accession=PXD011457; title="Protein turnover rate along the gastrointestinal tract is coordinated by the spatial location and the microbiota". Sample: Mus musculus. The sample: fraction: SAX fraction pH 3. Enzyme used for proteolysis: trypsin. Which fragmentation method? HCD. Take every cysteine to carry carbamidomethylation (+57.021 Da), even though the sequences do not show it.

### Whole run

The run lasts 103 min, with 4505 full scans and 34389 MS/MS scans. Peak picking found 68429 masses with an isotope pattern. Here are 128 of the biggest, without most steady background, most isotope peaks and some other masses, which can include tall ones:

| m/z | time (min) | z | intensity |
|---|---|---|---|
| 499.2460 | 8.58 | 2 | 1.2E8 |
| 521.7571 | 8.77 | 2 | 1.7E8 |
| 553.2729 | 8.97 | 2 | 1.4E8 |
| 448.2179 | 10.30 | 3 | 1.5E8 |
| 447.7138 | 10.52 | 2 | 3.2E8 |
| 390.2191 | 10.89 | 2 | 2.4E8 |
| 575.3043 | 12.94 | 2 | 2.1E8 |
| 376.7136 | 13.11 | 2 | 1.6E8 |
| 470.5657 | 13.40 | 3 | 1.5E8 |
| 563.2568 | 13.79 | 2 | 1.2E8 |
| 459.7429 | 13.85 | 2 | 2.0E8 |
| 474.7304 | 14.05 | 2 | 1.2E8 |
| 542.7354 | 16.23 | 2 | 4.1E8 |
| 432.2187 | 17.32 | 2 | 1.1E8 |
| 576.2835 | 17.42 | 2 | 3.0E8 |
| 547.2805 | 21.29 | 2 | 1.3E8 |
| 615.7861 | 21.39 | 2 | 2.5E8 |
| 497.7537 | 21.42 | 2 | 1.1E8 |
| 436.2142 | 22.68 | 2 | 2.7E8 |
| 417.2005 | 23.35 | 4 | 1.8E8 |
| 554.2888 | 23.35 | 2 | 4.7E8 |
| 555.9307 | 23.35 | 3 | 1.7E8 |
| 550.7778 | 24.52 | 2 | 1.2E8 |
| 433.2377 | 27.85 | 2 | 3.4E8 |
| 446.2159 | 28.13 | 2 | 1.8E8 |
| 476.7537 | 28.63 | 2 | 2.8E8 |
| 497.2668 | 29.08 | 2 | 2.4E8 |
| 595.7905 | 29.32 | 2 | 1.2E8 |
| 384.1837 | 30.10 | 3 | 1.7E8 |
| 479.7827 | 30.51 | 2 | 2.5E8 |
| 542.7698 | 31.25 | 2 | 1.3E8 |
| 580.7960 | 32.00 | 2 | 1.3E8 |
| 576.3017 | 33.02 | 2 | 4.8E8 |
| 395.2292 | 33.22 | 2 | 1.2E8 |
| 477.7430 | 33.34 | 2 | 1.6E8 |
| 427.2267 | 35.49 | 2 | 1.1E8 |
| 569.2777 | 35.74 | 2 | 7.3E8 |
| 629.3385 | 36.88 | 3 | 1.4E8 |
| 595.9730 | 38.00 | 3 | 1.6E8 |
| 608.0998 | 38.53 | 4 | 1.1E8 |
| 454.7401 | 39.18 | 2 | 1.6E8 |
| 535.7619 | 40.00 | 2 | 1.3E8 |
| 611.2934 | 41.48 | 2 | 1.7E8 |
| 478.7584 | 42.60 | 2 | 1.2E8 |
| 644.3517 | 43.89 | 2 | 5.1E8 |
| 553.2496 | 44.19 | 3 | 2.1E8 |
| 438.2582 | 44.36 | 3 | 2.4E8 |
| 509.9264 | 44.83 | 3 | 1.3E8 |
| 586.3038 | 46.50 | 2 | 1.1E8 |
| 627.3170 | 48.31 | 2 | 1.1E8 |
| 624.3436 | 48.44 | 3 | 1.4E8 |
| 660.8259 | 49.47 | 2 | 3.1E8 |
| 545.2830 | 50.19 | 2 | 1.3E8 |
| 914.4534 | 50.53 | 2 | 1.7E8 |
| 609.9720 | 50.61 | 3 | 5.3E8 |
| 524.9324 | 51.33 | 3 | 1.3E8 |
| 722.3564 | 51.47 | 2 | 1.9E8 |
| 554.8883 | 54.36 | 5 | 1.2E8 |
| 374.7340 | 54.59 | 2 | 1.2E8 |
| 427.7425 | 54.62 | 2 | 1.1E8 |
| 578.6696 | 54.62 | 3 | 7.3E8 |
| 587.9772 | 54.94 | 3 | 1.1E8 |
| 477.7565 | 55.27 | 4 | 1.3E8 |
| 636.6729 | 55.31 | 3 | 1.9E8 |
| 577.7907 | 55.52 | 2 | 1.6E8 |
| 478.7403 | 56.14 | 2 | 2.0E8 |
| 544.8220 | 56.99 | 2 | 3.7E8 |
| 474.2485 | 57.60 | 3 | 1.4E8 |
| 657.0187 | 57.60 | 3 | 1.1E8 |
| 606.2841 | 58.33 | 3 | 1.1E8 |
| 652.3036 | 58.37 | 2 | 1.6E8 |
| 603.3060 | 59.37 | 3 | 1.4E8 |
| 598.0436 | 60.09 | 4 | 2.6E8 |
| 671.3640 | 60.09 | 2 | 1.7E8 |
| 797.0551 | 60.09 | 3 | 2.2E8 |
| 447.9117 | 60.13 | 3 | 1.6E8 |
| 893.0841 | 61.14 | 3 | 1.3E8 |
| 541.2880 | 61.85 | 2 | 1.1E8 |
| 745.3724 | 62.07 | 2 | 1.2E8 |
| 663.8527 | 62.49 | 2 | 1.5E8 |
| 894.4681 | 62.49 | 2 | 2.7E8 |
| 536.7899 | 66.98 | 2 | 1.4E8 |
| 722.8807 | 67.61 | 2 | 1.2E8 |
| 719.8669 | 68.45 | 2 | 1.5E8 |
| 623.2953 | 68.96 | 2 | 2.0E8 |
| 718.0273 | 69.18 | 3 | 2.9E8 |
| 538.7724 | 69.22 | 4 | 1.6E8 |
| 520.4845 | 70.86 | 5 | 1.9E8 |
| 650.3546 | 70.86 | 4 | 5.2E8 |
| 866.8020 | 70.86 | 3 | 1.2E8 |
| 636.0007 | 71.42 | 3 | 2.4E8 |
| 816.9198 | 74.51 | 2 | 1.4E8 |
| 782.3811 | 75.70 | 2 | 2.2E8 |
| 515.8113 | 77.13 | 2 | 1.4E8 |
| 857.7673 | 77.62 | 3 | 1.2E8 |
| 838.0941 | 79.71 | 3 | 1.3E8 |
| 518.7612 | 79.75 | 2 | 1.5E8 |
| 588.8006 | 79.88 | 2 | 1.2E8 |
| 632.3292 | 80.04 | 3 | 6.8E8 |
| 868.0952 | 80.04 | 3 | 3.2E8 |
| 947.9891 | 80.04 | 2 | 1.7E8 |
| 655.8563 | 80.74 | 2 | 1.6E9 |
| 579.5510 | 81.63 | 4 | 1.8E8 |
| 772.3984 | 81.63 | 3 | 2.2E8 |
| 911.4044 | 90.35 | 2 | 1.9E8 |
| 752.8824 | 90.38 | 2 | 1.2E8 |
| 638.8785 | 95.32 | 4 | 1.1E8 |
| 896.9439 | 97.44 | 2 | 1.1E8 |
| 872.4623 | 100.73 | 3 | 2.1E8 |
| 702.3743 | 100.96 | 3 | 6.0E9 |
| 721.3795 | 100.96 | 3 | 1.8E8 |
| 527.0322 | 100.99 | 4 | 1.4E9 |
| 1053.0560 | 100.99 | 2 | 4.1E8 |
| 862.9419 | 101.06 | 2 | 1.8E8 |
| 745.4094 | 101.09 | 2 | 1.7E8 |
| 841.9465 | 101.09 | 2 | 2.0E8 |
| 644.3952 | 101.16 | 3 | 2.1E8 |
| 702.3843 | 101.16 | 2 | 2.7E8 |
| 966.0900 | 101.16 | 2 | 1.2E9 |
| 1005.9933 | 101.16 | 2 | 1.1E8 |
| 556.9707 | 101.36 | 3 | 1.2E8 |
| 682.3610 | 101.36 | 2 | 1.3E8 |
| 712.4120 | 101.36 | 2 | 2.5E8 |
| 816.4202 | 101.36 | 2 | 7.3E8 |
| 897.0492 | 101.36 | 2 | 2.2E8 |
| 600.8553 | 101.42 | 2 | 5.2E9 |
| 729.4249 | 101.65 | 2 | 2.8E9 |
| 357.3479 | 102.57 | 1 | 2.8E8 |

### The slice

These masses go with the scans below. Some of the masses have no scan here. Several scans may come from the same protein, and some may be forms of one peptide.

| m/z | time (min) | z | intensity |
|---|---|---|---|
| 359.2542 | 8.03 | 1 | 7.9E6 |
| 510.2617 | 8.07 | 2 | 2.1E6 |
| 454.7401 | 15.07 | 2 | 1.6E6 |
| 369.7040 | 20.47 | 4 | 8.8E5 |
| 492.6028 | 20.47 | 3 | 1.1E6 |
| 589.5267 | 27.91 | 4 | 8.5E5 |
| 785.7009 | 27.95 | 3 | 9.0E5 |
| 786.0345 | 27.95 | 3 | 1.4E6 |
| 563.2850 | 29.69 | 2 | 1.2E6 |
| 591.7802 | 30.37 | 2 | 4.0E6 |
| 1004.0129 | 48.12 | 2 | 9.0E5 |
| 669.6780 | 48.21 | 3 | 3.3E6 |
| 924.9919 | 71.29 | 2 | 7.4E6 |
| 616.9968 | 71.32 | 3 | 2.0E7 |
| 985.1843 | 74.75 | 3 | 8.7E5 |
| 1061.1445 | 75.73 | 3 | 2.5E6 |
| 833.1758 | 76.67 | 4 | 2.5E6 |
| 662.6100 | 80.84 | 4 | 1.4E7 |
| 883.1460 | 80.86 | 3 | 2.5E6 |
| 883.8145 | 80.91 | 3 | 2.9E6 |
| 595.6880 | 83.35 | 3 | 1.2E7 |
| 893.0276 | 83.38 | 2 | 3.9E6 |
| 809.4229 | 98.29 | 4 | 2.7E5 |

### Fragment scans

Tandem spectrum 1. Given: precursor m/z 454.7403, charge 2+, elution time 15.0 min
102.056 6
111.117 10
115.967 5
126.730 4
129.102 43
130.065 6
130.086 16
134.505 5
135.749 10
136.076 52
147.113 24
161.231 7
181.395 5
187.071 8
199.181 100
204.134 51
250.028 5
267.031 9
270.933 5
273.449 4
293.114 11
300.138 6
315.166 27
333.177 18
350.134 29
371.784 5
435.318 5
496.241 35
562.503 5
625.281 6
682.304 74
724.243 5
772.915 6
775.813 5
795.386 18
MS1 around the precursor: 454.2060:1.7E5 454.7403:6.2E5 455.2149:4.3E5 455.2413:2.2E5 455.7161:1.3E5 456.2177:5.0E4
Match: LIGEYEGK (99%)
From: Cadherin-17 (Cdh17, Q9R100)
Identified fragments: 102.056 (Imm-E), 129.102 (y1-H2O), 130.086 (y1-NH3), 136.076 (Imm-Y), 147.113 (y1), 187.071 (internal GE), 199.181 (a2), 204.134 (y2), 293.114 (internal EY), 315.166 (y3-H2O), 333.177 (y3), 350.134 (internal GEY), 496.241 (y4), 625.281 (y5), 682.304 (y6), 795.386 (y7)

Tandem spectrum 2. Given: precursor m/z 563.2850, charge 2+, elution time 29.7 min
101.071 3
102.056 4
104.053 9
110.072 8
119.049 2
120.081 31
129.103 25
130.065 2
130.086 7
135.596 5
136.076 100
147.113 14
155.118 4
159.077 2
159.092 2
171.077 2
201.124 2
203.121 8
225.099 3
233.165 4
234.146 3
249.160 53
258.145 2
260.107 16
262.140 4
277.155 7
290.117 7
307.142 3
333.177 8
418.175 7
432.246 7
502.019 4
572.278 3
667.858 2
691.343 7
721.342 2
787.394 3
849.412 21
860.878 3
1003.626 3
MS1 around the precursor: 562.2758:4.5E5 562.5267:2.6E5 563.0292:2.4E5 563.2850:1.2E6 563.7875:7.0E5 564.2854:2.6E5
Match: YLSAMQVADK (99%)
From: Beta-catenin-like protein 1 (Ctnnbl1, Q9CWL8)
Identified fragments: 101.071 (Imm-Q), 104.053 (Imm-M), 129.103 (y1-H2O), 130.086 (y1-NH3), 136.076 (Imm-Y), 147.113 (y1), 159.077 (internal SA), 201.124 (internal LS), 249.160 (a2), 260.107 (internal MQ), 262.140 (y2), 277.155 (b2), 290.117 (internal SAM), 333.177 (y3), 418.175 (internal SAMQ), 432.246 (y4), 691.343 (y6), 849.412 (y8)

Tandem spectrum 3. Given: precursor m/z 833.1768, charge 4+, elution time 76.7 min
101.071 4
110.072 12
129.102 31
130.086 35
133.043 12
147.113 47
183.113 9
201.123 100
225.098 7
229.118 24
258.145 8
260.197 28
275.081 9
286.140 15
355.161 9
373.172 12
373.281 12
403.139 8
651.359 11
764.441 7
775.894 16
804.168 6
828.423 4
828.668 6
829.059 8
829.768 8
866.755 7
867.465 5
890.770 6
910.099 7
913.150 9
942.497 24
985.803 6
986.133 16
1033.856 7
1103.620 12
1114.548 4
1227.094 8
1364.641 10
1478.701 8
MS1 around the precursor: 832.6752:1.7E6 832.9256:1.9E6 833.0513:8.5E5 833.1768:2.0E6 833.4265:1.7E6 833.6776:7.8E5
Match: DLGSMSHLTGYETDRQRHNTALLAATDLLK via the M+2 peak (90%)
From: Ubiquinone biosynthesis monooxygenase COQ6, mitochondrial (Coq6, Q8R1S0)
Identified fragments: 101.071 (Imm-Q), 110.072 (Imm-H), 129.102 (y1-H2O), 130.086 (y1-NH3), 147.113 (y1), 201.123 (a2), 225.098 (internal SH), 229.118 (b2), 258.145 (a3), 260.197 (y2), 286.140 (b3), 355.161 (b4-H2O), 373.172 (b4), 373.281 (y3), 828.423 (p-NH3(4+)), 828.668 (p-NH3(4+) iso1), 829.768 (y22(3+)), 867.465 (y23(3+)), 913.150 (y24(3+)), 985.803 (b27(3+)), 986.133 (b27(3+) iso1), 1033.856 (y28(3+))

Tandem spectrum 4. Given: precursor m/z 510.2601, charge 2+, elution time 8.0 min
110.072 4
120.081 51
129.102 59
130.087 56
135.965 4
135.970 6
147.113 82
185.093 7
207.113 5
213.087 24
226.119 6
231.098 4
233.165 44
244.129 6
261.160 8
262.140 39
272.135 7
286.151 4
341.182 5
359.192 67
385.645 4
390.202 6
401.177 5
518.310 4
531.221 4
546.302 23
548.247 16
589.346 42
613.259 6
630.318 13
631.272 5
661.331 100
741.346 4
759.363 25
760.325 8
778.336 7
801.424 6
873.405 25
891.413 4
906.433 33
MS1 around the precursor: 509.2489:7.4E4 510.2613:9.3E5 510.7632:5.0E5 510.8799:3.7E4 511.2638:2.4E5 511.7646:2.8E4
Match: LFERDPDK (99%)
From: Protein kinase C delta type (Prkcd, P28867)
Identified fragments: 120.081 (Imm-F), 129.102 (y1-H2O), 130.087 (y1-NH3), 147.113 (y1), 185.093 (internal DP-CO), 213.087 (internal DP), 233.165 (a2), 244.129 (y2-H2O), 261.160 (b2), 262.140 (y2), 272.135 (internal RD), 286.151 (internal ER), 341.182 (y3-H2O), 359.192 (y3), 390.202 (b3), 401.177 (internal ERD), 518.310 (a4), 546.302 (b4), 548.247 (internal FERD), 630.318 (y5), 661.331 (b5), 759.363 (y6), 873.405 (b7), 906.433 (y7)

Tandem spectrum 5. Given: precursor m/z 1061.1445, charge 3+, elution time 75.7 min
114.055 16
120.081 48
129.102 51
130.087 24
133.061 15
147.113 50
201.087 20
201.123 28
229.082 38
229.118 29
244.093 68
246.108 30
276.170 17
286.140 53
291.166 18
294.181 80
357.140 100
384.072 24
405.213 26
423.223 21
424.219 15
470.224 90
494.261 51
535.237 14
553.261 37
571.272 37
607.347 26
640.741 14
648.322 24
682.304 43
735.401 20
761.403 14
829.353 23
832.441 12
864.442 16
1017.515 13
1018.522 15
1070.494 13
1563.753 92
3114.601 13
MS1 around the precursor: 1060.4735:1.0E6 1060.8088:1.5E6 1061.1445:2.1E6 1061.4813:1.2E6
Match: none found

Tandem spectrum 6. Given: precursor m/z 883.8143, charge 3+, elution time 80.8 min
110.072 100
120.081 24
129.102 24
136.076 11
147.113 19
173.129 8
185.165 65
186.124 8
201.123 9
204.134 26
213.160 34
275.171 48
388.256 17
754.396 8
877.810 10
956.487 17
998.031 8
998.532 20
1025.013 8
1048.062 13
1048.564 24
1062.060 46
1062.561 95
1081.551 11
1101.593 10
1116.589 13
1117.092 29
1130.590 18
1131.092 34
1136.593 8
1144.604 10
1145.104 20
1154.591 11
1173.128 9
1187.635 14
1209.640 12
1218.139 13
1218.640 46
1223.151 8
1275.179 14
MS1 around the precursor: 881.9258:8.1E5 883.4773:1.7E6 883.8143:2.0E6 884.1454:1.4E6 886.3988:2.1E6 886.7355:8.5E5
Match: VLFSSYLSETRREELLAQHLAGK via the M+2 peak (90%)
From: Epiplakin (Eppk1, Q8R0W0)
Identified fragments: 110.072 (Imm-H), 120.081 (Imm-F), 129.102 (y1-H2O), 136.076 (Imm-Y), 147.113 (y1), 173.129 (internal LS-CO), 185.165 (a2), 186.124 (y2-H2O), 201.123 (internal LS), 204.134 (y2), 213.160 (b2), 275.171 (y3), 388.256 (y4), 998.031 (b17(2+)), 998.532 (b17(2+) iso1), 1048.564 (y18-H2O(2+)), 1062.060 (b18(2+)), 1062.561 (b18(2+) iso1), 1130.590 (b19(2+)), 1131.092 (b19(2+) iso1), 1144.604 (y20(2+)), 1145.104 (y20(2+) iso1), 1218.139 (y21(2+)), 1218.640 (y21(2+) iso1)

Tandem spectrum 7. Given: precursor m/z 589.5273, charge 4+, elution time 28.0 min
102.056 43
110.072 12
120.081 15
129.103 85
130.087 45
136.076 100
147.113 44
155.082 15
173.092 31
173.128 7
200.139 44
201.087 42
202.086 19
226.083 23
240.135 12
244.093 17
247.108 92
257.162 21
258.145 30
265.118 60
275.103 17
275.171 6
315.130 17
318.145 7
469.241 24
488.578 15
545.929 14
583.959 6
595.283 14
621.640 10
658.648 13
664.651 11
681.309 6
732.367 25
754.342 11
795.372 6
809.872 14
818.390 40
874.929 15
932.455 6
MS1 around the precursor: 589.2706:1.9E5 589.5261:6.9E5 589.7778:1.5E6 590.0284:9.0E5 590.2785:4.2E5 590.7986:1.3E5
Match: EYAENIGDGRSPEFRETEQK (90%)
From: Beta-catenin-like protein 1 (Ctnnbl1, Q9CWL8)
Identified fragments: 102.056 (a1), 120.081 (Imm-F), 129.103 (y1-H2O), 130.087 (y1-NH3), 136.076 (Imm-Y), 147.113 (y1), 173.092 (internal AE-CO), 201.087 (internal AE), 226.083 (internal EN-H2O), 244.093 (internal EN), 257.162 (y2-H2O), 258.145 (y2-NH3), 265.118 (a2), 275.103 (b2-H2O), 275.171 (y2), 315.130 (internal AEN), 469.241 (y7(2+)), 488.578 (y12(3+)), 545.929 (y14(3+)), 621.640 (y16(3+)), 664.651 (y17(3+)), 732.367 (y12(2+)), 809.872 (y14-NH3(2+)), 818.390 (y14(2+)), 874.929 (y15(2+))

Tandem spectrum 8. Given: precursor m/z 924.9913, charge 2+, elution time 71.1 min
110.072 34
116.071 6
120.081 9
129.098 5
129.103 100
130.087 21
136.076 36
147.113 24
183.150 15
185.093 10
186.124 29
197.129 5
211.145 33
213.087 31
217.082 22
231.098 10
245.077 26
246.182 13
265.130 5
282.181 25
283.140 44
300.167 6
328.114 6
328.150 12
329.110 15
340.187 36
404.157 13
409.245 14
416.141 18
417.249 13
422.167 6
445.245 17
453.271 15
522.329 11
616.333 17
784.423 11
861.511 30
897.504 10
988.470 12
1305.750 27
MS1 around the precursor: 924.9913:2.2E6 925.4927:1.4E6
Match: DENGKPLAYPLEIYVK (99%)
From: Cadherin-17 (Cdh17, Q9R100)
Identified fragments: 129.103 (y1-H2O), 130.087 (y1-NH3), 136.076 (Imm-Y), 147.113 (y1), 217.082 (a2), 245.077 (b2), 246.182 (y2), 282.181 (internal PLA), 300.167 (internal NGK), 340.187 (internal PLE), 409.245 (y3), 416.141 (b4), 445.245 (internal PLAY), 453.271 (internal PLEI), 522.329 (y4), 616.333 (internal PLEIY), 861.511 (y7), 988.470 (b9), 1305.750 (y11)

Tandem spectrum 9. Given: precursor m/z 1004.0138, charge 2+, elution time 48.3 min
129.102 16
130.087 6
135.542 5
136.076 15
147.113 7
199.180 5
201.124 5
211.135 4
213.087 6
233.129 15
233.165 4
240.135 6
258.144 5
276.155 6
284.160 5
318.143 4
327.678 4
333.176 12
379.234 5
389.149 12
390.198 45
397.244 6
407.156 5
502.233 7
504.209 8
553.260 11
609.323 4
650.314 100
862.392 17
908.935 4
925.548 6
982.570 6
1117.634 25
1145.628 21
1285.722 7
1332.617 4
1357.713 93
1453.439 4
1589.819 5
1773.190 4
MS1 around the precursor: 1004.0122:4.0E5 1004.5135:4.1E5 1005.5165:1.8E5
Match: LLAAERAVTGYPDPYGGEK (99%)
From: Epiplakin (Eppk1, Q8R0W0)
Identified fragments: 129.102 (y1-H2O), 130.087 (y1-NH3), 136.076 (Imm-Y), 147.113 (y1), 199.180 (a2), 201.124 (internal VT), 213.087 (internal PD), 258.144 (y2-H2O), 276.155 (y2), 318.143 (internal GYP), 333.176 (y3), 390.198 (y4), 407.156 (internal YGGE), 504.209 (internal PYGGE), 553.260 (y5), 650.314 (y6), 862.392 (y8), 925.548 (b9), 982.570 (b10), 1117.634 (a11), 1145.628 (b11), 1357.713 (b13)

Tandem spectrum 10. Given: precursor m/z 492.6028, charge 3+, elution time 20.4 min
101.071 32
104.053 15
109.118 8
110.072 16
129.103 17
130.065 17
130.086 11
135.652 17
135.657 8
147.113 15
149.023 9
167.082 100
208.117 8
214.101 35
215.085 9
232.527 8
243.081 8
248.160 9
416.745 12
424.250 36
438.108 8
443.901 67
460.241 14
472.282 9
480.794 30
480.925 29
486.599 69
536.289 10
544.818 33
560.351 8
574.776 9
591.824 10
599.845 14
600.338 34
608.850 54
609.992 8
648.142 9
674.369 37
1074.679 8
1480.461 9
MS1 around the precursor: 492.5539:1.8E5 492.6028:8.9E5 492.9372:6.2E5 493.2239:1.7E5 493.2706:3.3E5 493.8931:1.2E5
Match: QMQQIRMSLRGK (99%)
From: Large ribosomal subunit protein uL10 (Rplp0, P14869)
Identified fragments: 101.071 (a1), 104.053 (Imm-M), 129.103 (y1-H2O), 130.086 (y1-NH3), 147.113 (y1), 243.081 (b2-NH3), 424.250 (y7(2+)), 472.282 (y8-NH3(2+)), 480.794 (y8(2+)), 486.599 (p-H2O(3+)), 544.818 (y9(2+)), 560.351 (y5), 599.845 (y10-H2O(2+)), 600.338 (y10-NH3(2+)), 608.850 (y10(2+)), 674.369 (y11(2+))

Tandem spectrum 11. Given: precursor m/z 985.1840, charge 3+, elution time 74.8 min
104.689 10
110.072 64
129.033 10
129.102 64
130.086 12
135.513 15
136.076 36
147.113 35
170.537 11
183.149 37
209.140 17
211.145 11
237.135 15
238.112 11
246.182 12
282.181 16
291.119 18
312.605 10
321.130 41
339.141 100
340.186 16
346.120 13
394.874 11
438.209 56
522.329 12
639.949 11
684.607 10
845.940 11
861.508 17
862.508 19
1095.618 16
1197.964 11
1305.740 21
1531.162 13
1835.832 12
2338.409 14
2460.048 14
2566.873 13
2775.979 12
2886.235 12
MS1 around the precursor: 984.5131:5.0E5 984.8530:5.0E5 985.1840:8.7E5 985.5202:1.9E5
Match: NSHVFFATAKDENGKPLAYPLEIYVK via the M+2 peak (85%)
From: Cadherin-17 (Cdh17, Q9R100)
Identified fragments: 110.072 (Imm-H), 129.102 (y1-H2O), 130.086 (y1-NH3), 136.076 (Imm-Y), 147.113 (y1), 183.149 (internal PL-CO), 209.140 (internal HV-CO), 211.145 (internal PL), 237.135 (internal HV), 246.182 (y2), 282.181 (internal PLA), 321.130 (b3-H2O), 339.141 (b3), 340.186 (internal PLE), 438.209 (b4), 522.329 (y4), 861.508 (y7), 862.508 (y7 iso1), 1095.618 (y9), 1305.740 (y11)

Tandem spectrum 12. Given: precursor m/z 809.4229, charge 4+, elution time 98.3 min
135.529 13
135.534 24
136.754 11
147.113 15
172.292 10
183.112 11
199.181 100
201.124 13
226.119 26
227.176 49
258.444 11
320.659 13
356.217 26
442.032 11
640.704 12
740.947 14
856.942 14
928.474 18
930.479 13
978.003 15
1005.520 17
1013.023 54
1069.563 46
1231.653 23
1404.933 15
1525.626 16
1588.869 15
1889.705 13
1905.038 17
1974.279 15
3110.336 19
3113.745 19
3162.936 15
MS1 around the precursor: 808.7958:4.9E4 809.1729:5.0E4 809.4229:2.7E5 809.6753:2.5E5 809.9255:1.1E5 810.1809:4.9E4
Match: LLEVSDDPQVLAVAAHDVGEYVRHYPRGK via the M+1 peak (90%)
From: V-type proton ATPase subunit H (Atp6v1h, Q8BVE3)
Identified fragments: 147.113 (y1), 199.181 (a2), 226.119 (internal PQ), 227.176 (b2), 356.217 (b3), 856.942 (y14(2+)), 928.474 (b18-NH3(2+)), 1013.023 (y18(2+)), 1069.563 (y19(2+)), 1231.653 (y22(2+))

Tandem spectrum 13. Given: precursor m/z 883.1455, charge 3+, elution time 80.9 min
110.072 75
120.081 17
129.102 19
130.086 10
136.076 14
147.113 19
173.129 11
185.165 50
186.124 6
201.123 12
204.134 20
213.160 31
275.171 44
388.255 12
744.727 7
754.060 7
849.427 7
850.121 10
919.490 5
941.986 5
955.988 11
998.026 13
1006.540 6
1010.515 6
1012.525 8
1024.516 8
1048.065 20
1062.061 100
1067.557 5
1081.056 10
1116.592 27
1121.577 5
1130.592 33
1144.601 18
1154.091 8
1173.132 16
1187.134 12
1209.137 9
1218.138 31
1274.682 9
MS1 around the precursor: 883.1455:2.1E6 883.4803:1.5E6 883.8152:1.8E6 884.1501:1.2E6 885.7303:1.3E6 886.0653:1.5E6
Match: VLFSSYLSETRREELLAQHLAGK (99%)
From: Epiplakin (Eppk1, Q8R0W0)
Identified fragments: 110.072 (Imm-H), 120.081 (Imm-F), 129.102 (y1-H2O), 130.086 (y1-NH3), 136.076 (Imm-Y), 147.113 (y1), 173.129 (internal LS-CO), 185.165 (a2), 186.124 (y2-H2O), 201.123 (internal LS), 204.134 (y2), 213.160 (b2), 275.171 (y3), 388.255 (y4), 849.427 (b14(2+)), 850.121 (y22(3+)), 919.490 (y16(2+)), 998.026 (b17(2+)), 1062.061 (b18(2+)), 1121.577 (b19-H2O(2+)), 1130.592 (b19(2+)), 1144.601 (y20(2+)), 1187.134 (b20(2+)), 1209.137 (y21-H2O(2+)), 1218.138 (y21(2+)), 1274.682 (y22(2+))

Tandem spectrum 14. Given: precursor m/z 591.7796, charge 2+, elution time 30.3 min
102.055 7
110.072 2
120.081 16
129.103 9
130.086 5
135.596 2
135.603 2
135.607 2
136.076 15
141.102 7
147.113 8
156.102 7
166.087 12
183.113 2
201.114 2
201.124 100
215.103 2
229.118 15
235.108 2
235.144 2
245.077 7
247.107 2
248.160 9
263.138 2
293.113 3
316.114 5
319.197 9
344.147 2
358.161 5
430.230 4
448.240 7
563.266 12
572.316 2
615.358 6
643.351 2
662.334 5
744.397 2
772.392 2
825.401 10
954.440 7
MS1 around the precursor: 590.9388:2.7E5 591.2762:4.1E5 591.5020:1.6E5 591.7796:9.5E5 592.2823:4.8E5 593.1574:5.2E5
Match: DIEYVDEATK (99%)
From: Epiplakin (Eppk1, Q8R0W0)
Identified fragments: 102.055 (Imm-E), 129.103 (y1-H2O), 130.086 (y1-NH3), 136.076 (Imm-Y), 147.113 (y1), 201.124 (a2), 215.103 (internal VD), 229.118 (b2), 235.144 (internal YV-CO), 245.077 (internal DE), 248.160 (y2), 263.138 (internal YV), 293.113 (internal EY), 316.114 (internal DEA), 319.197 (y3), 344.147 (internal VDE), 358.161 (b3), 430.230 (y4-H2O), 448.240 (y4), 563.266 (y5), 662.334 (y6), 825.401 (y7), 954.440 (y8)

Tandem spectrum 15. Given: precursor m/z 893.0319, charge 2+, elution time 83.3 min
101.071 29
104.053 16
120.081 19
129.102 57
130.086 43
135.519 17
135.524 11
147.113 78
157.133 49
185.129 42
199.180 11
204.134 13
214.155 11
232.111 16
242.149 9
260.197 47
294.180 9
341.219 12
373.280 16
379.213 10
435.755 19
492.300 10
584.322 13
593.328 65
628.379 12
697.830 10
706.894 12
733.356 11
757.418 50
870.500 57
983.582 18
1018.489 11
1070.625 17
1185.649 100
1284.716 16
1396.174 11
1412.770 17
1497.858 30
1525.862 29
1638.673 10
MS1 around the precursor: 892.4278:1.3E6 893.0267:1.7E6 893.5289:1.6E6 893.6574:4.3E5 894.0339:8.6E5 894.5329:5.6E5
Match: ISRGTIEILSDVQLIK (99%)
From: Large ribosomal subunit protein uL10 (Rplp0, P14869)
Identified fragments: 101.071 (Imm-Q), 129.102 (y1-H2O), 130.086 (y1-NH3), 147.113 (y1), 214.155 (internal QL-CO), 242.149 (internal QL), 260.197 (y2), 341.219 (internal VQL), 373.280 (y3), 435.755 (b8(2+)), 492.300 (b9(2+)), 584.322 (b11-H2O(2+)), 593.328 (b11(2+)), 628.379 (b6), 706.894 (b13(2+)), 757.418 (b7), 870.500 (b8), 983.582 (b9), 1070.625 (b10), 1185.649 (b11), 1284.716 (b12), 1412.770 (b13), 1497.858 (a14), 1525.862 (b14)

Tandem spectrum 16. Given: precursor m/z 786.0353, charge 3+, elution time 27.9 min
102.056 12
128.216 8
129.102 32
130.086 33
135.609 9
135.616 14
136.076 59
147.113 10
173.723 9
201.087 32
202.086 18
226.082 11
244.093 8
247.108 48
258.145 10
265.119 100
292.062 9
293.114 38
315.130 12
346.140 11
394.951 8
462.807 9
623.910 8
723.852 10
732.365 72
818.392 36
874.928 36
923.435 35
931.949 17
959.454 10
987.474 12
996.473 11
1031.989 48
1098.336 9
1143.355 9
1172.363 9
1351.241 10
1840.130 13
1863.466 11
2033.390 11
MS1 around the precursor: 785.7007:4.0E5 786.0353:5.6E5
Match: EYAENIGDGRSPEFRETEQK via the M+1 peak (90%)
From: Beta-catenin-like protein 1 (Ctnnbl1, Q9CWL8)
Identified fragments: 102.056 (a1), 129.102 (y1-H2O), 130.086 (y1-NH3), 136.076 (Imm-Y), 147.113 (y1), 201.087 (internal AE), 226.082 (internal EN-H2O), 244.093 (internal EN), 258.145 (y2-NH3), 265.119 (a2), 293.114 (b2), 315.130 (internal AEN), 346.140 (b3-H2O), 723.852 (y12-NH3(2+)), 732.365 (y12(2+)), 818.392 (y14(2+)), 874.928 (y15(2+)), 923.435 (y16-NH3(2+)), 931.949 (y16(2+)), 987.474 (y17-H2O(2+)), 996.473 (y17(2+)), 1031.989 (y18(2+))

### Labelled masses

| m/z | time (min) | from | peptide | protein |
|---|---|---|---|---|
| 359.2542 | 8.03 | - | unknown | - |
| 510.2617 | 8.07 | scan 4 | LFERDPDK | Prkcd |
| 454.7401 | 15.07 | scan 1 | LIGEYEGK | Cdh17 |
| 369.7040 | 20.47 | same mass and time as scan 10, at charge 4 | QMQQIRMSLRGK | Rplp0 |
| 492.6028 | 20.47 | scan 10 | QMQQIRMSLRGK | Rplp0 |
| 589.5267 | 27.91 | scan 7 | EYAENIGDGRSPEFRETEQK | Ctnnbl1 |
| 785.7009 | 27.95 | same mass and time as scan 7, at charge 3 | EYAENIGDGRSPEFRETEQK | Ctnnbl1 |
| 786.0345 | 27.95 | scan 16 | EYAENIGDGRSPEFRETEQK via the M+1 peak | Ctnnbl1 |
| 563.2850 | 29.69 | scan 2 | YLSAMQVADK | Ctnnbl1 |
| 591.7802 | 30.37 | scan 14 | DIEYVDEATK | Eppk1 |
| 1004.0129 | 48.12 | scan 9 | LLAAERAVTGYPDPYGGEK | Eppk1 |
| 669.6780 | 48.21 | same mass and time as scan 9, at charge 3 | LLAAERAVTGYPDPYGGEK | Eppk1 |
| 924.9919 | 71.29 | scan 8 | DENGKPLAYPLEIYVK | Cdh17 |
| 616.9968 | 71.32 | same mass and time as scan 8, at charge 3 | DENGKPLAYPLEIYVK | Cdh17 |
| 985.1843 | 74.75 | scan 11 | NSHVFFATAKDENGKPLAYPLEIYVK via the M+2 peak | Cdh17 |
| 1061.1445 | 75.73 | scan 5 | unknown | - |
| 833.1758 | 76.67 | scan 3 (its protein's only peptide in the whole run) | DLGSMSHLTGYETDRQRHNTALLAATDLLK via the M+2 peak | Coq6 (rests on one peptide) |
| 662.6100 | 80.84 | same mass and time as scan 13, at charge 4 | VLFSSYLSETRREELLAQHLAGK | Eppk1 |
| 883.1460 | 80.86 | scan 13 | VLFSSYLSETRREELLAQHLAGK | Eppk1 |
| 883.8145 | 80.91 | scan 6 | VLFSSYLSETRREELLAQHLAGK via the M+2 peak | Eppk1 |
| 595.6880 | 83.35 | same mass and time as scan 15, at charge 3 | ISRGTIEILSDVQLIK | Rplp0 |
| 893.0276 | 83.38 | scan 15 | ISRGTIEILSDVQLIK | Rplp0 |
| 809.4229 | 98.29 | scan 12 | LLEVSDDPQVLAVAAHDVGEYVRHYPRGK via the M+1 peak | Atp6v1h |

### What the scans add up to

- Scans 1, 8 and 11: 3 peptides of Cadherin-17 (Cdh17, Q9R100). These scans cover residues 303-328 and 394-401 of its 827 residues.
- Scans 2, 7 and 16: 2 peptides of Beta-catenin-like protein 1 (Ctnnbl1, Q9CWL8). These scans cover residues 448-457 and 535-554 of its 563 residues.
- Scans 6, 9, 13 and 14: 3 peptides of Epiplakin (Eppk1, Q8R0W0). These scans cover residues 119-137, 2099-2108 and 2649-2671 of its 6548 residues.
- Scans 10 and 15: 2 peptides of Large ribosomal subunit protein uL10 (Rplp0, P14869). These scans cover residues 39-50 and 147-162 of its 317 residues.